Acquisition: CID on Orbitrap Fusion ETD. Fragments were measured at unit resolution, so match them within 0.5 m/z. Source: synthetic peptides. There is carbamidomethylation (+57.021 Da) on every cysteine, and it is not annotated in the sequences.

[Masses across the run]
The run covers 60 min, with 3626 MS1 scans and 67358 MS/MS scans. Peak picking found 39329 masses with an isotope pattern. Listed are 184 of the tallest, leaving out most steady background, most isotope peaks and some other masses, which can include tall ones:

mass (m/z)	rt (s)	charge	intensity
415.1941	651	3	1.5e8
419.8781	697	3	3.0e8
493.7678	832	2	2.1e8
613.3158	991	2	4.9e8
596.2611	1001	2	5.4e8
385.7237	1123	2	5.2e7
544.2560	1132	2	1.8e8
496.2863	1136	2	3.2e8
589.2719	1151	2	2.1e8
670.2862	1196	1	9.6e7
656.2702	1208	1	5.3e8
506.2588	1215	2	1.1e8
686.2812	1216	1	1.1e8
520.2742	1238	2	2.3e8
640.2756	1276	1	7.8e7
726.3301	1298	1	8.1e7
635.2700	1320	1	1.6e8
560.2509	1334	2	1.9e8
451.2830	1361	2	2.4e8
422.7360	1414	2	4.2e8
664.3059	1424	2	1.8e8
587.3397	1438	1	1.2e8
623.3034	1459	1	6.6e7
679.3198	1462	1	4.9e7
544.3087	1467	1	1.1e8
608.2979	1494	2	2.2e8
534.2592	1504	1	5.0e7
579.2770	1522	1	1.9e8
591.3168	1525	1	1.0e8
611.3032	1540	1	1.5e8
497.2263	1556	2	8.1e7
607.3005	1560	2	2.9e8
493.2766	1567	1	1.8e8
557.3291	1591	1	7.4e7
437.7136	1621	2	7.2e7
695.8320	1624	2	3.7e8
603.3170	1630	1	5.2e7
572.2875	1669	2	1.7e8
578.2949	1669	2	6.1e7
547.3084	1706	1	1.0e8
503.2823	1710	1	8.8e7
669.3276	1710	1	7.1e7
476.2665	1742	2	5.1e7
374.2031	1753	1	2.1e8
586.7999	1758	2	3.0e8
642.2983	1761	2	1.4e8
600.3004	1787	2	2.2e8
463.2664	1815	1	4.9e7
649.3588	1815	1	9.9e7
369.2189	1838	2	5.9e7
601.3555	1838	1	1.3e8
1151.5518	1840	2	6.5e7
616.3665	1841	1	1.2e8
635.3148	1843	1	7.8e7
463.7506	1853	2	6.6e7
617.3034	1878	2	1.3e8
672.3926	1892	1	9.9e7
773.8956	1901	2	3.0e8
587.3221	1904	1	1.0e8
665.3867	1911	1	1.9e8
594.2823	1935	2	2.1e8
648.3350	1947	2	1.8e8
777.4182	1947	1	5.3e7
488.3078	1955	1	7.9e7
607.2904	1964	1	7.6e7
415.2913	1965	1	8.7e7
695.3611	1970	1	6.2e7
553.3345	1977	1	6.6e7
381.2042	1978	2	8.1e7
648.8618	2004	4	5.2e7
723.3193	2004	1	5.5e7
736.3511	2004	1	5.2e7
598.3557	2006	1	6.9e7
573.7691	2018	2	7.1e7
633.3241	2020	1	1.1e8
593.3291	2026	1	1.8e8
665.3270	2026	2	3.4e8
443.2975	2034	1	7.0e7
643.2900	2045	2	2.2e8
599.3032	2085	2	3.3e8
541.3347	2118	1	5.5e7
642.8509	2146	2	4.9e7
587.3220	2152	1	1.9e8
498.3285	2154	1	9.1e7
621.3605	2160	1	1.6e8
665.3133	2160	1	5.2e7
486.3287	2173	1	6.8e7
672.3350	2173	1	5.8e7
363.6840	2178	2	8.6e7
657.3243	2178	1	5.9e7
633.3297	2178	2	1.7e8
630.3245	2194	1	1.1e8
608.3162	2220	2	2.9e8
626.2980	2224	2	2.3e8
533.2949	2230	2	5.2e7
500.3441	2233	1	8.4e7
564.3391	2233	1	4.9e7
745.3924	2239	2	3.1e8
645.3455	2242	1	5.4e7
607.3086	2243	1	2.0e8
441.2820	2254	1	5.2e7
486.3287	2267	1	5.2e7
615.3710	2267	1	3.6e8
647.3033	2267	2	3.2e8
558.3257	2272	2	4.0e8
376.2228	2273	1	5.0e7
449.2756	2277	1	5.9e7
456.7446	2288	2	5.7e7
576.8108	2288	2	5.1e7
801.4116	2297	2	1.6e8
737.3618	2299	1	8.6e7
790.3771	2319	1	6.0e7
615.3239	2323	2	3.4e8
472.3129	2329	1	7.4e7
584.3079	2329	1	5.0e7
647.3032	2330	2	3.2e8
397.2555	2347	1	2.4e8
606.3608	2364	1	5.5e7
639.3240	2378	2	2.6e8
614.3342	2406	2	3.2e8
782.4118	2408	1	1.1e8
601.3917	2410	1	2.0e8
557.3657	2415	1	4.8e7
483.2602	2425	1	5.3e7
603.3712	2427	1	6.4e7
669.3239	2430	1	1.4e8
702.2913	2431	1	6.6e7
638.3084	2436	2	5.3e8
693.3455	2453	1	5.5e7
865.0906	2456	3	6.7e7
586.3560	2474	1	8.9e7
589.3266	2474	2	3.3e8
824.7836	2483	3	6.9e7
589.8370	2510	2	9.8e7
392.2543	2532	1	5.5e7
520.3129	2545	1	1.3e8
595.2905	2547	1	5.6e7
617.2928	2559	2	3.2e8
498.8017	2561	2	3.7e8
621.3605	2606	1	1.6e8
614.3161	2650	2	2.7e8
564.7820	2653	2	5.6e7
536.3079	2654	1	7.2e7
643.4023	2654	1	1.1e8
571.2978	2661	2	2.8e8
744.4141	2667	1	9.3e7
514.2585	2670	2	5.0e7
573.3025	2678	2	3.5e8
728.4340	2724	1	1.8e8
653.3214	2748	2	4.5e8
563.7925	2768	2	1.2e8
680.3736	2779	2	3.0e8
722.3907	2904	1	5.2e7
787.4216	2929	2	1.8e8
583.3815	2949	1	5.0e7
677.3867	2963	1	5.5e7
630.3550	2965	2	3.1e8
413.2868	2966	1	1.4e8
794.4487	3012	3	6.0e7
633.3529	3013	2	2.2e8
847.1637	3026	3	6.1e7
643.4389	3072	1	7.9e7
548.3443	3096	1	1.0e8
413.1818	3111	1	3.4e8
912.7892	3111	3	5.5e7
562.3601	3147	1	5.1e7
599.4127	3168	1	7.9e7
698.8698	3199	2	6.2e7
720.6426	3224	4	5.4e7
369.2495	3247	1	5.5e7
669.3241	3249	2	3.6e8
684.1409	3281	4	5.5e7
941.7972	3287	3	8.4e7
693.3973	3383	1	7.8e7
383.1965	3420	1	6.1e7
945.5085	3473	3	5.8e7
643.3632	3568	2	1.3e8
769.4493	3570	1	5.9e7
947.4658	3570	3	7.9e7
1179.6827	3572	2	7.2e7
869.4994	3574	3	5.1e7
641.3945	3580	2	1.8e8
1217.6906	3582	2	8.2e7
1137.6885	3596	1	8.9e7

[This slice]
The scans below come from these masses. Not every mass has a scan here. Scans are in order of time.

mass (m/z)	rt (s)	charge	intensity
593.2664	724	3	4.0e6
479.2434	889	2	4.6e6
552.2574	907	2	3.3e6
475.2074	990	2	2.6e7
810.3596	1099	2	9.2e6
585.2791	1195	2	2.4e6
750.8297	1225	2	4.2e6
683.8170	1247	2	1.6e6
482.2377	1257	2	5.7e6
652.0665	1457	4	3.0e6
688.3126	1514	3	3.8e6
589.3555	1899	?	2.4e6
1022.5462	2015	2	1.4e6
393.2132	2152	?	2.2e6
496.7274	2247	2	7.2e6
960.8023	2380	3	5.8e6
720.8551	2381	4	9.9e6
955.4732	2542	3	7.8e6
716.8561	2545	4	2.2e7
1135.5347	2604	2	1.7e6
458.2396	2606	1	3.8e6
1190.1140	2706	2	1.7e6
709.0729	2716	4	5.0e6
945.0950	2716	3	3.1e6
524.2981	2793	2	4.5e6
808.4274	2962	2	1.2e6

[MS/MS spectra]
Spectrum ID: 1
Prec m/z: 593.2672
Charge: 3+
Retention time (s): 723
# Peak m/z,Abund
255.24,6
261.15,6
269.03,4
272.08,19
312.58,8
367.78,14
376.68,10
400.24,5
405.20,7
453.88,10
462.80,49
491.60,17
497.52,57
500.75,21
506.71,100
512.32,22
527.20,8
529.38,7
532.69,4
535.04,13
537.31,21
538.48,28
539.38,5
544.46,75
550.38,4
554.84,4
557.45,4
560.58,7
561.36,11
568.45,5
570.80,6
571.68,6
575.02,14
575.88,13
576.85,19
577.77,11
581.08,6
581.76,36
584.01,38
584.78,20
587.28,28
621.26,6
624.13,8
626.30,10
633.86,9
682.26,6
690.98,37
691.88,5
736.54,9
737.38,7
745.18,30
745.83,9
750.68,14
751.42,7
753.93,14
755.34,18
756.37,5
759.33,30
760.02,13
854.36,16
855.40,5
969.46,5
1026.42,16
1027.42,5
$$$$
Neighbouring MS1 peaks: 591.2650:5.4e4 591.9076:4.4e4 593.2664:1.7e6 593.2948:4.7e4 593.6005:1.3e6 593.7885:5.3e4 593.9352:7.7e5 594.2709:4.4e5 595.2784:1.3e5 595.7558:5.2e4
Best match: RDQHSQGDVENNHIE (0.99)
Fragment assignments:
* 261.15 = y2
* 626.30 = y5
* 755.34 = y6
* 854.36 = y7
* 969.46 = y8
* 1026.42 = y9
* 621.26 = y11(2+)
* 753.93 = y13(2+)
* 272.08 = b2
* 400.24 = b3
* 537.31 = b4
* 624.13 = b5
* 312.58 = b5(2+)
* 376.68 = b6(2+)
* 405.20 = b7(2+)
* 462.80 = b8(2+)
* 576.85 = b10(2+)
* 633.86 = b11(2+)
* 690.98 = b12(2+)
* 759.33 = b13(2+)
* 506.71 = b13(3+)
* 544.46 = b14(3+)
* 453.88 = b8-H2O(2+)
* 512.32 = y4 or b9(2+)
* 587.28 = parent-H2O(3+)
* 756.37 = y6+i
* 855.40 = y7+i
* 1027.42 = y9+i

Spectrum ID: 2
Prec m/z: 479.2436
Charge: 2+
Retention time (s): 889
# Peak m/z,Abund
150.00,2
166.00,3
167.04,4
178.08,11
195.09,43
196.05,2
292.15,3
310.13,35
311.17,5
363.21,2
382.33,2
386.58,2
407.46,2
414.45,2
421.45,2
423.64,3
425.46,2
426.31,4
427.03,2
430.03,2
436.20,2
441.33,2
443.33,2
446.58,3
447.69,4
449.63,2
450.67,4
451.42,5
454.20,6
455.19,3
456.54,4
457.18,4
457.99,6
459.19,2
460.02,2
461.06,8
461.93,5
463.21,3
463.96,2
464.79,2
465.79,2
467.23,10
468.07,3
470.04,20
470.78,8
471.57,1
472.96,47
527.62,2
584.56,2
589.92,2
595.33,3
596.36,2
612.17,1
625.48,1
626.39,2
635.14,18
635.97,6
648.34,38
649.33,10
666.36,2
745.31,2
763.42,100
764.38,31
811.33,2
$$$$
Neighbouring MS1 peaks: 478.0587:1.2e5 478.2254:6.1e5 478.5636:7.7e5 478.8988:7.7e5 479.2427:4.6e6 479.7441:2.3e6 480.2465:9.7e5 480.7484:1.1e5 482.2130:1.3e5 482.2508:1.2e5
Best match: GHPAGIDYK (0.99)
Fragment assignments:
* 310.13 = y2
* 595.33 = y5
* 666.36 = y6
* 763.42 = y7
* 195.09 = b2
* 363.21 = b4
* 648.34 = b7
* 745.31 = y7-H2O
* 178.08 = b2-NH3
* 167.04 = a2
* 470.04 = parent-H2O(2+)
* 649.33 = b7+i
* 764.38 = y7+i

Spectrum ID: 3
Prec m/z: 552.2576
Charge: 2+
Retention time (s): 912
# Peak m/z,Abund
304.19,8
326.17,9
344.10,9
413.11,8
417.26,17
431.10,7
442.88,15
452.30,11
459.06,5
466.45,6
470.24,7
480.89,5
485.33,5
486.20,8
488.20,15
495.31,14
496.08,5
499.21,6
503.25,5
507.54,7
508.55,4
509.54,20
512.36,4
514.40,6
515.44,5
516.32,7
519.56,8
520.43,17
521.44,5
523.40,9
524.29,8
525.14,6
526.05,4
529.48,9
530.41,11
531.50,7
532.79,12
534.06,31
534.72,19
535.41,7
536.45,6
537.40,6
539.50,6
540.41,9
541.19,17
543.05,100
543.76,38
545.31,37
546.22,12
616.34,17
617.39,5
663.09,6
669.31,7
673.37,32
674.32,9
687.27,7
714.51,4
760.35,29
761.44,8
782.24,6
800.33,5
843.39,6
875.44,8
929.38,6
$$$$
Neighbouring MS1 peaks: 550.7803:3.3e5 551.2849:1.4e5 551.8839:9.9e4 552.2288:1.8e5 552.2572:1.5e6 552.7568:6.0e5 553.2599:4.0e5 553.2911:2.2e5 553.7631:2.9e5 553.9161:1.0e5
Best match: GGGGDSGAGALER (0.99)
Fragment assignments:
* 304.19 = y2
* 417.26 = y3
* 545.31 = y5
* 616.34 = y6
* 673.37 = y7
* 760.35 = y8
* 875.44 = y9
* 495.31 = y11(2+)
* 344.10 = b5
* 431.10 = b6
* 687.27 = b10
* 800.33 = b11
* 929.38 = b12
* 326.17 = b5-H2O
* 413.11 = b6-H2O
* 541.19 = b8-H2O
* 669.31 = b10-H2O
* 488.20 = b7 or y4
* 543.05 = parent-H2O(2+)
* 546.22 = y5+i
* 617.39 = y6+i
* 674.32 = y7+i
* 761.44 = y8+i

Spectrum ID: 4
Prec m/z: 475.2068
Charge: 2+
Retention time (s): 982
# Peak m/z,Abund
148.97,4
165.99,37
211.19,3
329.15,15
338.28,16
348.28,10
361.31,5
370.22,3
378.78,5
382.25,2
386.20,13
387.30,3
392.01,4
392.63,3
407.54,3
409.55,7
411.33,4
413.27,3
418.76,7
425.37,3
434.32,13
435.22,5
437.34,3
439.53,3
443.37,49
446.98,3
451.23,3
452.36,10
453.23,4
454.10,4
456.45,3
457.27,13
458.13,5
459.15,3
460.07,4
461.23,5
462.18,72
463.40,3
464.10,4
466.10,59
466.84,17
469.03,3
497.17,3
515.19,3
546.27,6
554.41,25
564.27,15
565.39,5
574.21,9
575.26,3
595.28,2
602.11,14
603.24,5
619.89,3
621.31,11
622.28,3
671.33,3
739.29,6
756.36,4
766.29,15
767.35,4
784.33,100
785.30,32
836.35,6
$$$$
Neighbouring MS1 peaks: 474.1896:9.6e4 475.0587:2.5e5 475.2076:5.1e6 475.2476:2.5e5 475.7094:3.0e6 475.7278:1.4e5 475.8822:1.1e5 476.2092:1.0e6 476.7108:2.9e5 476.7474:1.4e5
Best match: LPHSEGYM(+15.99) (0.99)
Fragment assignments:
* 165.99 = y1
* 329.15 = y2
* 386.20 = y3
* 515.19 = y4
* 602.11 = y5
* 739.29 = y6
* 836.35 = y7
* 211.19 = b2
* 348.28 = b3
* 564.27 = b5
* 621.31 = b6
* 784.33 = b7
* 497.17 = y4-H2O
* 546.27 = b5-H2O
* 766.29 = b7-H2O
* 756.36 = a7
* 466.10 = parent-H2O(2+)
* 387.30 = y3+i
* 565.39 = b5+i
* 622.28 = b6+i
* 767.35 = b7-H2O+i
* 785.30 = b7+i

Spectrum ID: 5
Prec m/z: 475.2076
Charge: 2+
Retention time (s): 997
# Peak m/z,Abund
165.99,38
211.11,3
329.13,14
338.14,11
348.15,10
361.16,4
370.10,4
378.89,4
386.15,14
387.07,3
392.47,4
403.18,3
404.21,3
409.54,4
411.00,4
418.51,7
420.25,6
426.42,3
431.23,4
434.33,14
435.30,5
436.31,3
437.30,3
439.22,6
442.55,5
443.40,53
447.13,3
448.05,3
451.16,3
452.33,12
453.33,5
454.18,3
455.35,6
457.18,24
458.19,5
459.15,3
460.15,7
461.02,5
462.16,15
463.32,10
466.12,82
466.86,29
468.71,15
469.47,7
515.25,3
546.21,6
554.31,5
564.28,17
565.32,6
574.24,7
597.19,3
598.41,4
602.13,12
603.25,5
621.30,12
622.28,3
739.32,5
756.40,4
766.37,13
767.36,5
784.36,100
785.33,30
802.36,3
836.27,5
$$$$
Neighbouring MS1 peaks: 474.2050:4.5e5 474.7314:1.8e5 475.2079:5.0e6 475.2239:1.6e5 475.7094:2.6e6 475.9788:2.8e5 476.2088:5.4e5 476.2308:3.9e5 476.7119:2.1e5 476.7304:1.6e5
Same precursor as scan 4 and at about the same time. The peaks in common include scan 4's b7, y1, y2, y3, y4, y5, y6 and y7.
Best match: LPHSEGYM(+15.99) (0.99)
Fragment assignments:
* 165.99 = y1
* 329.13 = y2
* 386.15 = y3
* 515.25 = y4
* 602.13 = y5
* 739.32 = y6
* 836.27 = y7
* 211.11 = b2
* 348.15 = b3
* 564.28 = b5
* 621.30 = b6
* 784.36 = b7
* 546.21 = b5-H2O
* 766.37 = b7-H2O
* 756.40 = a7
* 466.12 = parent-H2O(2+)
* 387.07 = y3+i
* 565.32 = b5+i
* 622.28 = b6+i
* 767.36 = b7-H2O+i
* 785.33 = b7+i

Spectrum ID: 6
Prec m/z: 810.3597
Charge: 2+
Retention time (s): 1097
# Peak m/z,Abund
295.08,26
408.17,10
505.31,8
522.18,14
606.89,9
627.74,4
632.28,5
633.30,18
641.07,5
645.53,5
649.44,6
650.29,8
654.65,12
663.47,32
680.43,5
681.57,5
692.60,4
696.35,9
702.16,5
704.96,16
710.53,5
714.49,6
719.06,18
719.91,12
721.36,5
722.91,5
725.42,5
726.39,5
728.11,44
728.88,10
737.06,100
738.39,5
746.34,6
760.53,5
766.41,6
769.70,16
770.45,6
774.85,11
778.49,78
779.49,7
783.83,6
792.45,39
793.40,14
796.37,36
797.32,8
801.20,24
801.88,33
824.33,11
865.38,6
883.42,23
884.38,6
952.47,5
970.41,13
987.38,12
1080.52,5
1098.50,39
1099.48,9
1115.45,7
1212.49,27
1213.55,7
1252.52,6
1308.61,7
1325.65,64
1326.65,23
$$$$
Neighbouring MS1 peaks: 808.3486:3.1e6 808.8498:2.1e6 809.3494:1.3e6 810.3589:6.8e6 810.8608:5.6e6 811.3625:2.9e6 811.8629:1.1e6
Best match: APAQHQYSSQNLM(+15.99)E (0.99)
Fragment assignments:
* 295.08 = y2
* 408.17 = y3
* 522.18 = y4
* 650.29 = y5
* 824.33 = y7
* 987.38 = y8
* 1115.45 = y9
* 1252.52 = y10
* 726.39 = y12(2+)
* 774.85 = y13(2+)
* 505.31 = b5
* 633.30 = b6
* 796.37 = b7
* 883.42 = b8
* 970.41 = b9
* 1098.50 = b10
* 1212.49 = b11
* 606.89 = b11(2+)
* 1325.65 = b12
* 663.47 = b12(2+)
* 737.06 = b13(2+)
* 632.28 = y5-H2O
* 865.38 = b8-H2O
* 952.47 = b9-H2O
* 1080.52 = b10-H2O
* 1308.61 = b12-NH3
* 801.20 = parent-H2O(2+)
* 797.32 = b7+i
* 884.38 = b8+i
* 1099.48 = b10+i
* 1213.55 = b11+i
* 1326.65 = b12+i

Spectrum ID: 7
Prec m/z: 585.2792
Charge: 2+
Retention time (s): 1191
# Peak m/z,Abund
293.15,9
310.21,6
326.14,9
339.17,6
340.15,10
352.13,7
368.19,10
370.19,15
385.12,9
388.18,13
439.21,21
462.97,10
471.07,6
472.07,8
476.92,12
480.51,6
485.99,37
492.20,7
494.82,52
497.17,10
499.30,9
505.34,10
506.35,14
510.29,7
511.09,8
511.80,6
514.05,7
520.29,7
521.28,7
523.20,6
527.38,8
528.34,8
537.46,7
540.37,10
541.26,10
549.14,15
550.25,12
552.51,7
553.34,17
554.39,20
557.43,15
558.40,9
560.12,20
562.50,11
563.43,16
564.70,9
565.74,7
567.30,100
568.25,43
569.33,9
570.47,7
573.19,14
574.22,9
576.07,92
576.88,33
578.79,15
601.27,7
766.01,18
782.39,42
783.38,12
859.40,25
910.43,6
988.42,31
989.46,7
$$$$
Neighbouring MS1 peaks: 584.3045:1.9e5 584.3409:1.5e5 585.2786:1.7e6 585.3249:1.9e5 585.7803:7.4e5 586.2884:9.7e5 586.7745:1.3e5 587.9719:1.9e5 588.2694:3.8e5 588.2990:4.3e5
Best match: GTTGAPKM(+15.99)VEY (0.99)
Fragment assignments:
* 782.39 = y6
* 910.43 = y8
* 506.35 = y9(2+)
* 388.18 = b5
* 859.40 = b9
* 988.42 = b10
* 494.82 = b10(2+)
* 293.15 = y2-H2O
* 370.19 = b5-H2O
* 576.07 = parent-H2O(2+)
* 783.38 = y6+i
* 989.46 = b10+i

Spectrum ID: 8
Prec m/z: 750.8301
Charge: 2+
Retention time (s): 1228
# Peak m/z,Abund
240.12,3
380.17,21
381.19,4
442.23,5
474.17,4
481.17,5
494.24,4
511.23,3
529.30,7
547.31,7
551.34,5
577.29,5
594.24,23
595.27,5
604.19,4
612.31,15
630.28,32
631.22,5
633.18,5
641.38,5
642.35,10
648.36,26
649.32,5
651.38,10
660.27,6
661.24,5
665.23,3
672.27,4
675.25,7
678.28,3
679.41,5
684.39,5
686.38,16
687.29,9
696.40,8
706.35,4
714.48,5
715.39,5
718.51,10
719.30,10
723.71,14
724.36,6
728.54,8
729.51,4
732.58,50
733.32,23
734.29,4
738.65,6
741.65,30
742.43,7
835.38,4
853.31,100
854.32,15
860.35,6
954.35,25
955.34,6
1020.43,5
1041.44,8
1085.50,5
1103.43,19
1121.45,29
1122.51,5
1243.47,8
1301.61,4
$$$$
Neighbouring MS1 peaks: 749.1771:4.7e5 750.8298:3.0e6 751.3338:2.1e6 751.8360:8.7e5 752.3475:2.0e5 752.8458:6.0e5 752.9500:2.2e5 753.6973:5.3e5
Best match: EKTTSTPDCTPTY (0.99)
Fragment assignments:
* 380.17 = y3
* 481.17 = y4
* 641.38 = y5
* 853.31 = y7
* 954.35 = y8
* 1041.44 = y9
* 1243.47 = y11
* 686.38 = y12(2+)
* 547.31 = b5
* 648.36 = b6
* 860.35 = b8
* 1020.43 = b9
* 1121.45 = b10
* 835.38 = y7-H2O
* 240.12 = b2-H2O
* 442.23 = b4-H2O
* 529.30 = b5-H2O
* 630.28 = b6-H2O
* 1103.43 = b10-H2O
* 1301.61 = b12-H2O
* 651.38 = b12-H2O(2+)
* 741.65 = parent-H2O(2+)
* 381.19 = y3+i
* 649.32 = b6+i
* 854.32 = y7+i
* 955.34 = y8+i
* 1122.51 = b10+i

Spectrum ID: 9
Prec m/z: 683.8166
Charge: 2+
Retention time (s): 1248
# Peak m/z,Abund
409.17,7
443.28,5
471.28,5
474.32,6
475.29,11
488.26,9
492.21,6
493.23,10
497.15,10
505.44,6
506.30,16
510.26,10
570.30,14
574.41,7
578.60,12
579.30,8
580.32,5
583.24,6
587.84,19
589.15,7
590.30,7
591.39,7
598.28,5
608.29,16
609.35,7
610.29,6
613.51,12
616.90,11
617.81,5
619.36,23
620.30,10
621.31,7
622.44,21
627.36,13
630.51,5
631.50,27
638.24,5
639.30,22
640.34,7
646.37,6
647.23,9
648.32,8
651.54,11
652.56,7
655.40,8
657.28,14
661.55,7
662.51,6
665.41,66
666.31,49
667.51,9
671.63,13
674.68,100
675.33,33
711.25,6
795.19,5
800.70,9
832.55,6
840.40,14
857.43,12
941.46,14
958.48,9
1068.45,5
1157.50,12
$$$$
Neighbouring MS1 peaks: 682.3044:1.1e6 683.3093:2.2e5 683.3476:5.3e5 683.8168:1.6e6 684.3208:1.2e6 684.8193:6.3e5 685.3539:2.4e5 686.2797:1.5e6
Best match: QGICRLETSESS (0.99)
Fragment assignments:
* 409.17 = y4
* 510.26 = y5
* 639.30 = y6
* 1068.45 = y9
* 857.43 = b7
* 958.48 = b8
* 631.50 = b11(2+)
* 492.21 = y5-H2O
* 598.28 = b5-NH3
* 711.25 = b6-NH3
* 840.40 = b7-NH3
* 941.46 = b8-NH3
* 1157.50 = b10-NH3
* 674.68 = parent-H2O(2+)
* 640.34 = y6+i

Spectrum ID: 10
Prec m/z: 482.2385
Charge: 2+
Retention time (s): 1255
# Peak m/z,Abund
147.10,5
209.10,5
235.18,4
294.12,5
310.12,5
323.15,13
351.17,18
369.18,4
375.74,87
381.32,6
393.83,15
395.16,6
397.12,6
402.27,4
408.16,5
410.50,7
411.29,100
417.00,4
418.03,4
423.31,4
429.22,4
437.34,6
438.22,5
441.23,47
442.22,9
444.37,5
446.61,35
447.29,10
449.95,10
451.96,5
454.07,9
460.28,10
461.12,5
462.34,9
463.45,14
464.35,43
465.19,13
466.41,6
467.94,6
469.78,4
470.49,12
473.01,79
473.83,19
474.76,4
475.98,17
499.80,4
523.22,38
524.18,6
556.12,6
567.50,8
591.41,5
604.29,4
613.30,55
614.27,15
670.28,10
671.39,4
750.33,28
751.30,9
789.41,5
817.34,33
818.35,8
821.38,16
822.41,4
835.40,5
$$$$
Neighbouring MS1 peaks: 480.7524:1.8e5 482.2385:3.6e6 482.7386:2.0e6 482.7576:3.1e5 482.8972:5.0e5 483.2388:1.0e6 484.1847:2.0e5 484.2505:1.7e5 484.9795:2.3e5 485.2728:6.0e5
Best match: AAAHGDFFK (0.99)
Fragment assignments:
* 147.10 = y1
* 294.12 = y2
* 441.23 = y3
* 613.30 = y5
* 750.33 = y6
* 375.74 = y6(2+)
* 821.38 = y7
* 411.29 = y7(2+)
* 446.61 = y8(2+)
* 351.17 = b4
* 408.16 = b5
* 523.22 = b6
* 670.28 = b7
* 817.34 = b8
* 423.31 = y3-H2O
* 323.15 = a4
* 789.41 = a8
* 473.01 = parent-H2O(2+)
* 442.22 = y3+i
* 524.18 = b6+i
* 614.27 = y5+i
* 671.39 = b7+i
* 751.30 = y6+i
* 818.35 = b8+i
* 822.41 = y7+i

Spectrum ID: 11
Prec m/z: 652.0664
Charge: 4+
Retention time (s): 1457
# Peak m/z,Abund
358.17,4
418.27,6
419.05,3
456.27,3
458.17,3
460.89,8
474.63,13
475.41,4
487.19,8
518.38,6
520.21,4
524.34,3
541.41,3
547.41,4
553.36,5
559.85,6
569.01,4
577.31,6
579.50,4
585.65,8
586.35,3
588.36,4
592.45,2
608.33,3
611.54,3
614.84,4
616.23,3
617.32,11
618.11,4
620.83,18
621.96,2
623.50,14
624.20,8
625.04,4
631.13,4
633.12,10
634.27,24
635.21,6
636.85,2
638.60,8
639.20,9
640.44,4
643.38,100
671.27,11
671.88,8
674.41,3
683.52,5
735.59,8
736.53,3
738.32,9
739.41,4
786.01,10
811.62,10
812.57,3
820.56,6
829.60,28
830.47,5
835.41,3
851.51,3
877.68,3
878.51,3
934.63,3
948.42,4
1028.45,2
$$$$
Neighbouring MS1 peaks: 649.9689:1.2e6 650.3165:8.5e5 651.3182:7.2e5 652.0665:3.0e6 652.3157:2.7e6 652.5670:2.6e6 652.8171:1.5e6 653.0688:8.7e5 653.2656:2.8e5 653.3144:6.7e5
Best match: SHTSPDIPLSTQTGIQENCAHGVR (0.90)
Fragment assignments:
* 620.83 = y11(2+)
* 671.27 = y12(2+)
* 735.59 = y13(2+)
* 786.01 = y14(2+)
* 829.60 = y15(2+)
* 934.63 = y17(2+)
* 623.50 = y17(3+)
* 738.32 = b7
* 835.41 = b8
* 948.42 = b9
* 474.63 = b9(2+)
* 633.12 = b12(2+)
* 739.41 = b7+i

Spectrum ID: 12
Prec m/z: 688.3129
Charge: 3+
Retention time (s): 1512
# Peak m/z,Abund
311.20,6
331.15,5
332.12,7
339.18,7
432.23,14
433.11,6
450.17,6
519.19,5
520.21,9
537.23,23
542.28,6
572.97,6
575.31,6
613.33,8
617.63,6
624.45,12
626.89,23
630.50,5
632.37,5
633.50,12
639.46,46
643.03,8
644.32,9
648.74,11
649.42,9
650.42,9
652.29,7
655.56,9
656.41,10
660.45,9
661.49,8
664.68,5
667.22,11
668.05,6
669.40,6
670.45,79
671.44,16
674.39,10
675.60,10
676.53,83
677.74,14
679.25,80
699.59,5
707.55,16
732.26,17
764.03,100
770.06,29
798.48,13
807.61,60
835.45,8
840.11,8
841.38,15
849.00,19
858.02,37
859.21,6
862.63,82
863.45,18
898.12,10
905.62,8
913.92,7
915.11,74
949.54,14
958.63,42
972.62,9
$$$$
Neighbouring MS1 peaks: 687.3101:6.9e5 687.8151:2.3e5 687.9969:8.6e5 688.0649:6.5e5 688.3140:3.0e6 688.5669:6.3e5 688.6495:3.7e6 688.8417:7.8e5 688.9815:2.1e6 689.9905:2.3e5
Best match: ERLDYVEEHQNLSTNSE (0.99)
Fragment assignments:
* 450.17 = y4
* 537.23 = y5
* 644.32 = y11(2+)
* 339.18 = b5(2+)
* 905.62 = b7
* 707.55 = b11(2+)
* 764.03 = b12(2+)
* 807.61 = b13(2+)
* 858.02 = b14(2+)
* 915.11 = b15(2+)
* 958.63 = b16(2+)
* 639.46 = b16(3+)
* 331.15 = y3-H2O
* 332.12 = y3-NH3
* 432.23 = y4-H2O
* 519.19 = y5-H2O
* 520.21 = y5-NH3
* 632.37 = y6-H2O
* 798.48 = b13-H2O(2+)
* 849.00 = b14-H2O(2+)
* 949.54 = b16-H2O(2+)

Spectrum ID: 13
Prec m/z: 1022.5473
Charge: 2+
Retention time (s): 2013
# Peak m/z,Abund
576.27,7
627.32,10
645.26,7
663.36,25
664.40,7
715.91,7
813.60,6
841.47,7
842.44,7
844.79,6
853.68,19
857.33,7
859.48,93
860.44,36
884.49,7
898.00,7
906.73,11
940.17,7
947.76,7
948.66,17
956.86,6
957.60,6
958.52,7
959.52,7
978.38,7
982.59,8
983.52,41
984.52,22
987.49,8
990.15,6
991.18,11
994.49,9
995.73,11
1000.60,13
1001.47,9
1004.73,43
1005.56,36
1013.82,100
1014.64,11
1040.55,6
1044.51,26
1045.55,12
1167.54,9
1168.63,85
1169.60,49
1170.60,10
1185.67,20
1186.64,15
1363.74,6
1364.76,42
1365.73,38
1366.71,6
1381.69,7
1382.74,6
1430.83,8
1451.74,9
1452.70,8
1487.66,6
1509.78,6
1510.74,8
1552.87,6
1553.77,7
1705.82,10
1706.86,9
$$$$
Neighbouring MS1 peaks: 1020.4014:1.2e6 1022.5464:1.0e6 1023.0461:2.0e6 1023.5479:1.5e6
Best match: QPIPVASHAVGQPVSTGGQTL (0.99)
Fragment assignments:
* 576.27 = y6
* 663.36 = y7
* 859.48 = y9
* 987.49 = y10
* 1044.51 = y11
* 1509.78 = y16
* 1705.82 = y18
* 853.68 = y18(2+)
* 958.52 = y20(2+)
* 1000.60 = b10
* 1185.67 = b12
* 1381.69 = b14
* 906.73 = b19(2+)
* 645.26 = y7-H2O
* 841.47 = y9-H2O
* 884.49 = b9-NH3
* 982.59 = b10-H2O
* 983.52 = b10-NH3
* 1040.55 = b11-NH3
* 1168.63 = b12-NH3
* 1363.74 = b14-H2O
* 1364.76 = b14-NH3
* 1451.74 = b15-NH3
* 1552.87 = b16-NH3
* 1013.82 = parent-H2O(2+)
* 664.40 = y7+i
* 860.44 = y9+i
* 984.52 = b10-NH3+i
* 1001.47 = b10+i
* 1045.55 = y11+i
* 1169.60 = b12-NH3+i
* 1186.64 = b12+i
* 1365.73 = b14-NH3+i
* 1382.74 = b14+i
* 1452.70 = b15-NH3+i
* 1553.77 = b16-NH3+i
* 1706.86 = y18+i

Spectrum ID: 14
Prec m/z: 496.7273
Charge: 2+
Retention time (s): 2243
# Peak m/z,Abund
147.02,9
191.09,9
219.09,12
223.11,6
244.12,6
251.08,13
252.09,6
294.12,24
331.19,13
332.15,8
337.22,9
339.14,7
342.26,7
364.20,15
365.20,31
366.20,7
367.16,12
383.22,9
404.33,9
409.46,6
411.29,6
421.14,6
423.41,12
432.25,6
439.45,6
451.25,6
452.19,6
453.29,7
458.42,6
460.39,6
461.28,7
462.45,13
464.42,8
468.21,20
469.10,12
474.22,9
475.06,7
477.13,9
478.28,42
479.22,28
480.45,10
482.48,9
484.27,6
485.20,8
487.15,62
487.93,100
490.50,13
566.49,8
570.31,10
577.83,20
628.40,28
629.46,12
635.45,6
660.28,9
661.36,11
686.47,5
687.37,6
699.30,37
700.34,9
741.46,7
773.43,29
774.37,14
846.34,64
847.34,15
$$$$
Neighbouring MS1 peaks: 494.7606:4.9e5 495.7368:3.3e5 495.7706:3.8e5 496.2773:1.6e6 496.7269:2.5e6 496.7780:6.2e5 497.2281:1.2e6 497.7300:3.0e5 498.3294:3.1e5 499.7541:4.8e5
Best match: DIHGFEFQ (0.99)
Fragment assignments:
* 147.02 = y1
* 294.12 = y2
* 366.20 = b3
* 699.30 = b6
* 846.34 = b7
* 570.31 = y4 or b5
* 487.93 = parent-H2O(2+)
* 700.34 = b6+i
* 847.34 = b7+i

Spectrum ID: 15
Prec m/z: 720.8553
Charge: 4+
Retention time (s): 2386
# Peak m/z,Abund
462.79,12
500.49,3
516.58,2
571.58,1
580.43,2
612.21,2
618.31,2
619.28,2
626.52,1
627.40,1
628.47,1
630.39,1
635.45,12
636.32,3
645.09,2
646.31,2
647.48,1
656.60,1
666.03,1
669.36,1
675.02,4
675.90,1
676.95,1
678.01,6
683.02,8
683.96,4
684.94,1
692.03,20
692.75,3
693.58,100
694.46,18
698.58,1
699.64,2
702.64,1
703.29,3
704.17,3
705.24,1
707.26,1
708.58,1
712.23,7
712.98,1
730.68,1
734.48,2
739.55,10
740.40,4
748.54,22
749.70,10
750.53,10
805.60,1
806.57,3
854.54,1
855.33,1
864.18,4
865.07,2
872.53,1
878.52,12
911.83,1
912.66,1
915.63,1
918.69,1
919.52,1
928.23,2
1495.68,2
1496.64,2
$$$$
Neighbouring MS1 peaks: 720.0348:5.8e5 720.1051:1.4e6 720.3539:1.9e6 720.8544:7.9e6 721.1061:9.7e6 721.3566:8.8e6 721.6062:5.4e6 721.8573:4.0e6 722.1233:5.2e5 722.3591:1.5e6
Best match: FTAM(+15.99)SSHFTQDLLPEQGIQDAFPKR (0.99)
Fragment assignments:
* 618.31 = y5
* 693.58 = y12(2+)
* 462.79 = y12(3+)
* 500.49 = y13(3+)
* 806.57 = y14(2+)
* 864.18 = y15(2+)
* 878.52 = y23(3+)
* 635.45 = b11(2+)
* 692.03 = b12(2+)
* 748.54 = b13(2+)
* 683.02 = b12-H2O(2+)
* 739.55 = b13-H2O(2+)

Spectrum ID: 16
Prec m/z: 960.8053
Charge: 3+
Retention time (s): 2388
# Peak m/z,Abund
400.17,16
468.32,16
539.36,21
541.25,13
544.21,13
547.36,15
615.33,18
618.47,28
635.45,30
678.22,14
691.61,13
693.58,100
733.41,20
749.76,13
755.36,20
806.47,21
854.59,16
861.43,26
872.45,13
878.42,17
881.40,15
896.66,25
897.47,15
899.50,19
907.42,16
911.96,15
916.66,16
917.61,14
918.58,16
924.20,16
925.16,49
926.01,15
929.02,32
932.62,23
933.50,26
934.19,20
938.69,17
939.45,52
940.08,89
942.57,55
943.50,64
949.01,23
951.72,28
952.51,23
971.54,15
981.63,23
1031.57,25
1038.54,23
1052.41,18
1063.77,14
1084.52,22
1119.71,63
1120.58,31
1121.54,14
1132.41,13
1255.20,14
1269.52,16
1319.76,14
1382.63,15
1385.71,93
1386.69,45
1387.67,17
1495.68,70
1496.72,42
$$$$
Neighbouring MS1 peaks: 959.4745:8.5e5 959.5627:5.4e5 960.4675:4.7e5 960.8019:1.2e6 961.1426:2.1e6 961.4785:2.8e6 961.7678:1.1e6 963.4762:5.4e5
The same neutral mass as scan 15, at another charge and at about the same time. Recurring here: scan 15's b11(2+), y5, y12(2+), y14(2+) and y23(3+).
Best match: FTAM(+15.99)SSHFTQDLLPEQGIQDAFPKR (0.99)
Fragment assignments:
* 400.17 = y3
* 547.36 = y4
* 618.47 = y5
* 733.41 = y6
* 861.43 = y7
* 1031.57 = y9
* 1385.71 = y12
* 693.58 = y12(2+)
* 749.76 = y13(2+)
* 806.47 = y14(2+)
* 878.42 = y23(3+)
* 911.96 = y24(3+)
* 1269.52 = b11
* 635.45 = b11(2+)
* 1382.63 = b12
* 1495.68 = b13
* 907.42 = b8-H2O
* 916.66 = b16-H2O(2+)
* 1386.69 = y12+i
* 1496.72 = b13+i

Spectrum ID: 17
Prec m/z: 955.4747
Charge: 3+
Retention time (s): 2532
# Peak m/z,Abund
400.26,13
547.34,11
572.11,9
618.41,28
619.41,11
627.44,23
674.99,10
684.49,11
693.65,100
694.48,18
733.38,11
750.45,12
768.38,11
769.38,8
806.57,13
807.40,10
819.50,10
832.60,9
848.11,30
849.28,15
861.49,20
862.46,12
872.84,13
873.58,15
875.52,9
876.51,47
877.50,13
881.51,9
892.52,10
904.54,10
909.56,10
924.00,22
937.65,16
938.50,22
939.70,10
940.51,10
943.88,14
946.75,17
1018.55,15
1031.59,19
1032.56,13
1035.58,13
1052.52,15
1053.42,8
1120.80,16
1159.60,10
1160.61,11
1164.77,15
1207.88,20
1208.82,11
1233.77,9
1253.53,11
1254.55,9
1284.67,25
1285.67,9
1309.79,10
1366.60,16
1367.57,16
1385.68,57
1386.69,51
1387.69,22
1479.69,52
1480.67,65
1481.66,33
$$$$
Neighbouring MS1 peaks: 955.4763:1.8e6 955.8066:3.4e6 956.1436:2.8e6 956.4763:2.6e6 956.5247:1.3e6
Compared with scan 15, the neutral mass is about 15.99 Da lighter. Shared peaks include scan 15's y5, y12(2+) and y14(2+). Moved by the same mass, divided by the ion's charge: scan 15's b11(2+) to 627.44.
Best match: FTAMSSHFTQDLLPEQGIQDAFPKR (0.99)
Fragment assignments:
* 400.26 = y3
* 547.34 = y4
* 618.41 = y5
* 733.38 = y6
* 861.49 = y7
* 1031.59 = y9
* 1159.60 = y10
* 1385.68 = y12
* 693.65 = y12(2+)
* 806.57 = y14(2+)
* 1052.52 = y18(2+)
* 1120.80 = y19(2+)
* 1207.88 = y21(2+)
* 1253.53 = b11
* 627.44 = b11(2+)
* 1366.60 = b12
* 1479.69 = b13
* 674.99 = b12-H2O(2+)
* 619.41 = y5+i
* 862.46 = y7+i
* 1032.56 = y9+i
* 1254.55 = b11+i
* 1367.57 = b12+i
* 1386.69 = y12+i

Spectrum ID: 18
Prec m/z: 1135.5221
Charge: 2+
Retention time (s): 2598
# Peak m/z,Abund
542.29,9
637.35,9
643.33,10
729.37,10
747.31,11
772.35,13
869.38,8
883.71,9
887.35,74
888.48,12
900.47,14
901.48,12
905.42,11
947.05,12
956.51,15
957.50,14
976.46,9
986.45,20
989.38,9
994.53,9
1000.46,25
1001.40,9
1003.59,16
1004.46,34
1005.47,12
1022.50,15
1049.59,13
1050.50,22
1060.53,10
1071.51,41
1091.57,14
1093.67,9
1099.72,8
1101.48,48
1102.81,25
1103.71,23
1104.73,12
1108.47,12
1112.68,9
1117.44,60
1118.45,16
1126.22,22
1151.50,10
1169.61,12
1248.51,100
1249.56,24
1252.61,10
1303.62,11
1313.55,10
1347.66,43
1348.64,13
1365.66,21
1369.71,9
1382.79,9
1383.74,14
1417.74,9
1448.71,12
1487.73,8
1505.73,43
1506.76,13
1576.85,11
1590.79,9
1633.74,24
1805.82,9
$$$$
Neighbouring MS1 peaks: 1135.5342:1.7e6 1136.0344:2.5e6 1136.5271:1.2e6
Best match: YTLSGDGAGTVFTIDETTGDIH (0.99)
Fragment assignments:
* 542.29 = y5
* 643.33 = y6
* 772.35 = y7
* 887.35 = y8
* 1000.46 = y9
* 1101.48 = y10
* 1248.51 = y11
* 1347.66 = y12
* 1448.71 = y13
* 1505.73 = y14
* 1576.85 = y15
* 1633.74 = y16
* 1805.82 = y18
* 947.05 = y19(2+)
* 1003.59 = y20(2+)
* 637.35 = b6
* 1022.50 = b11
* 1169.61 = b12
* 1383.74 = b14
* 869.38 = y8-H2O
* 1487.73 = y14-H2O
* 747.31 = b8-H2O
* 905.42 = b10-H2O
* 1004.46 = b11-H2O
* 1151.50 = b12-H2O
* 1252.61 = b13-H2O
* 1365.66 = b14-H2O
* 888.48 = y8+i
* 1001.40 = y9+i
* 1005.47 = b11-H2O+i
* 1249.56 = y11+i
* 1348.64 = y12+i
* 1506.76 = y14+i

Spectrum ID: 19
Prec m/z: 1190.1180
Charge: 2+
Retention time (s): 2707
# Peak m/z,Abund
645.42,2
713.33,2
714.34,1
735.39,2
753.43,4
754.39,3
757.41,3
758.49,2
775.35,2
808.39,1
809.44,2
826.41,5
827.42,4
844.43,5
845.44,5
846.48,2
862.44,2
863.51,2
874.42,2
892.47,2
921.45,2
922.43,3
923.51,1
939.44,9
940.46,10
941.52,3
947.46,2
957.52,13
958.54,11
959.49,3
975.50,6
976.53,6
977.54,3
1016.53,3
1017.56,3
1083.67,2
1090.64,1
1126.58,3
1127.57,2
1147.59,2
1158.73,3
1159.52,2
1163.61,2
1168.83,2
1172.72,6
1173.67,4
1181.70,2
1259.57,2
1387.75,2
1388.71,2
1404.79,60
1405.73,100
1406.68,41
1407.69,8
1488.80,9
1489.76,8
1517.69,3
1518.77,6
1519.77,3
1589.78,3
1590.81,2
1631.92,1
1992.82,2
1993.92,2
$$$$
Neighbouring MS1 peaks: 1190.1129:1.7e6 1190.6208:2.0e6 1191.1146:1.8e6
Best match: SLTLSSCLIPQYNQEASVLQK (0.90)
Fragment assignments:
* 645.42 = y6
* 1016.53 = y9
* 1404.79 = y12
* 1517.69 = y13
* 939.44 = y16(2+)
* 862.44 = b8
* 975.50 = b9
* 757.41 = y7-NH3
* 844.43 = b8-H2O
* 957.52 = b9-H2O
* 1172.72 = a11
* 863.51 = b8+i

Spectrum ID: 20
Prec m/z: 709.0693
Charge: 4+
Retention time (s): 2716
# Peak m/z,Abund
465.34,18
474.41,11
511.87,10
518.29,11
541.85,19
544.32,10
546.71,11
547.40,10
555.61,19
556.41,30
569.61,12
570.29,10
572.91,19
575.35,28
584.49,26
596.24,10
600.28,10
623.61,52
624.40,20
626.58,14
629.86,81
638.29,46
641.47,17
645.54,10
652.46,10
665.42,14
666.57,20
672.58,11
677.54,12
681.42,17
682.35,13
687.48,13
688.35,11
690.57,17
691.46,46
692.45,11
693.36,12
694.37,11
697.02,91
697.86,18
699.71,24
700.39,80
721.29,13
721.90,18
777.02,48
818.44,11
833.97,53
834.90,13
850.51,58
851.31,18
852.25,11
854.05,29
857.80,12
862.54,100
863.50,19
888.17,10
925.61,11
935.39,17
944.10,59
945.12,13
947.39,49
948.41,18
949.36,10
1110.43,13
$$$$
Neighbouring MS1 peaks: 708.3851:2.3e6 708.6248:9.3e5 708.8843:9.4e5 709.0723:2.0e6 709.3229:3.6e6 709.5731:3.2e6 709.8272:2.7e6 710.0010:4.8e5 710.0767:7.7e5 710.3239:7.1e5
Best match: DFAHVFTEYGNCFTFNHGETLQAK (0.90)
Fragment assignments:
* 697.02 = y12(2+)
* 777.02 = y13(2+)
* 833.97 = y14(2+)
* 862.54 = y15(2+)
* 944.10 = y16(2+)
* 629.86 = y16(3+)
* 570.29 = b5
* 818.44 = b7
* 947.39 = b8
* 474.41 = b8(2+)
* 1110.43 = b9
* 584.49 = b10(2+)
* 641.47 = b11(2+)
* 721.29 = b12(2+)
* 948.41 = b8+i

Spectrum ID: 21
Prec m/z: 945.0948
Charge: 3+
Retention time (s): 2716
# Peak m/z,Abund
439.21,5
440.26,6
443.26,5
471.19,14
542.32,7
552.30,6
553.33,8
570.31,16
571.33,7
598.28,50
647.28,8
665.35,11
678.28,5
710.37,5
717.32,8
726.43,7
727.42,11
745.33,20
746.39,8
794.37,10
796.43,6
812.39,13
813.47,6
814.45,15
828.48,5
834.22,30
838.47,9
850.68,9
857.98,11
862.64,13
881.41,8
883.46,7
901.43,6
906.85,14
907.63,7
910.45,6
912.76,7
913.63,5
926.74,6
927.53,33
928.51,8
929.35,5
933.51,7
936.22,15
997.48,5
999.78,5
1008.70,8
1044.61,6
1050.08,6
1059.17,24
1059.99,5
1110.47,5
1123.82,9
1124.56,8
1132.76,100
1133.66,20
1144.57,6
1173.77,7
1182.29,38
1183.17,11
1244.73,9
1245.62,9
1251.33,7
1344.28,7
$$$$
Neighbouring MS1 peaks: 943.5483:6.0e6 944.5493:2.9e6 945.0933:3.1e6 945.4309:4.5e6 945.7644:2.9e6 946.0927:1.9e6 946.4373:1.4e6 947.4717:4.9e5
Same neutral mass as scan 20, in a different charge state and at about the same time. Recurring here: scan 20's b5, b9 and y15(2+).
Best match: DFAHVFTEYGNCFTFNHGETLQAK (0.99)
Fragment assignments:
* 883.46 = y8
* 997.48 = y9
* 1144.57 = y10
* 1245.62 = y11
* 862.64 = y15(2+)
* 1008.70 = y17(2+)
* 1059.17 = y18(2+)
* 1132.76 = y19(2+)
* 1182.29 = y20(2+)
* 857.98 = y22(3+)
* 906.85 = y23(3+)
* 471.19 = b4
* 570.31 = b5
* 717.32 = b6
* 1110.47 = b9
* 1044.61 = b17(2+)
* 1244.73 = b21(2+)
* 1344.28 = b23(2+)
* 552.30 = b5-H2O
* 834.22 = y14(2+) or y21(3+)
* 571.33 = b5+i

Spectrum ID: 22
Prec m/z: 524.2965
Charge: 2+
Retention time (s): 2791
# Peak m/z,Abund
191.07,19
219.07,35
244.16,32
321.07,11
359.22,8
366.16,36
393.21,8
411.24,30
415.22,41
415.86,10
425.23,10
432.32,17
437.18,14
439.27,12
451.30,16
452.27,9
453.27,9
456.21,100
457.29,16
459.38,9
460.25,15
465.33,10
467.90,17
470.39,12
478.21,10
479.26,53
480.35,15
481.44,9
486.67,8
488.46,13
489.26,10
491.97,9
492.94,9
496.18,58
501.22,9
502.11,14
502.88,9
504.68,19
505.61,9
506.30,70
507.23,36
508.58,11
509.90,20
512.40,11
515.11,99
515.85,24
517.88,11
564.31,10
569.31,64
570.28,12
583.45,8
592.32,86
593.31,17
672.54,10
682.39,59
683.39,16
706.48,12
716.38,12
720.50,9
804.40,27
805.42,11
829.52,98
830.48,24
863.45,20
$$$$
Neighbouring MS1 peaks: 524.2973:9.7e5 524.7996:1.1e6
Best match: AFFILPDPK (0.99)
Fragment assignments:
* 244.16 = y2
* 359.22 = y3
* 456.21 = y4
* 569.31 = y5
* 682.39 = y6
* 829.52 = y7
* 415.22 = y7(2+)
* 219.07 = b2
* 366.16 = b3
* 479.26 = b4
* 592.32 = b5
* 804.40 = b7
* 191.07 = a2
* 515.11 = parent-H2O(2+)
* 457.29 = y4+i
* 480.35 = b4+i
* 570.28 = y5+i
* 593.31 = b5+i
* 683.39 = y6+i
* 805.42 = b7+i
* 830.48 = y7+i

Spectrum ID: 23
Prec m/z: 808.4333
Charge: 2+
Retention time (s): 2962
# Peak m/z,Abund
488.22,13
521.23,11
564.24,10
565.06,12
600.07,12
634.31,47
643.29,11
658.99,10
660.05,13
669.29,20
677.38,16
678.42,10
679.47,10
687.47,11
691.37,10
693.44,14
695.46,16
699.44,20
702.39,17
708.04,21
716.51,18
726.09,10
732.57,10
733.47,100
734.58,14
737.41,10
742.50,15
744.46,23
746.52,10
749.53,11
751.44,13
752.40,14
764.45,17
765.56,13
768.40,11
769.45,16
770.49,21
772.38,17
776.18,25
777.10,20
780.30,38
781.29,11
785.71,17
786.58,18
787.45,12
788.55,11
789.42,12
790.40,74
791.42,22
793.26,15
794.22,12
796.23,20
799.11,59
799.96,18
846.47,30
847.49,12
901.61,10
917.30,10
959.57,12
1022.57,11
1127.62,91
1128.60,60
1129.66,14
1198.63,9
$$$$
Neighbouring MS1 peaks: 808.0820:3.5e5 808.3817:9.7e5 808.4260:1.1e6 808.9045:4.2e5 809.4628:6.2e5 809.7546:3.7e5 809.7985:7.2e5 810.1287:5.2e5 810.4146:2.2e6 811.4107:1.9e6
Best match: no peptide assigned

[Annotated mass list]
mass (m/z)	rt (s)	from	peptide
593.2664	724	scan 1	RDQHSQGDVENNHIE
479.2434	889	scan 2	GHPAGIDYK
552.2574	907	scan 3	GGGGDSGAGALER
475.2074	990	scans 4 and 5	LPHSEGYM(+15.99)
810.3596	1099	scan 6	APAQHQYSSQNLM(+15.99)E
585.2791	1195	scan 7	GTTGAPKM(+15.99)VEY
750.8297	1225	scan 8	EKTTSTPDCTPTY
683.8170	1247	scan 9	QGICRLETSESS
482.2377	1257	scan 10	AAAHGDFFK
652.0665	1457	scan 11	SHTSPDIPLSTQTGIQENCAHGVR
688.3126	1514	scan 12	ERLDYVEEHQNLSTNSE
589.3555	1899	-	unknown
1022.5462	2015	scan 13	QPIPVASHAVGQPVSTGGQTL
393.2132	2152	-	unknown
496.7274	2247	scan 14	DIHGFEFQ
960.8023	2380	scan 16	FTAM(+15.99)SSHFTQDLLPEQGIQDAFPKR
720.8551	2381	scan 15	FTAM(+15.99)SSHFTQDLLPEQGIQDAFPKR
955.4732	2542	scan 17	FTAMSSHFTQDLLPEQGIQDAFPKR
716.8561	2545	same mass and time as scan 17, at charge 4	FTAMSSHFTQDLLPEQGIQDAFPKR
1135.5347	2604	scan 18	YTLSGDGAGTVFTIDETTGDIH
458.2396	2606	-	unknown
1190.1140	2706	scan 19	SLTLSSCLIPQYNQEASVLQK
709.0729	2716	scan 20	DFAHVFTEYGNCFTFNHGETLQAK
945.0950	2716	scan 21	DFAHVFTEYGNCFTFNHGETLQAK
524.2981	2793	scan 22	AFFILPDPK
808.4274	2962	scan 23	unknown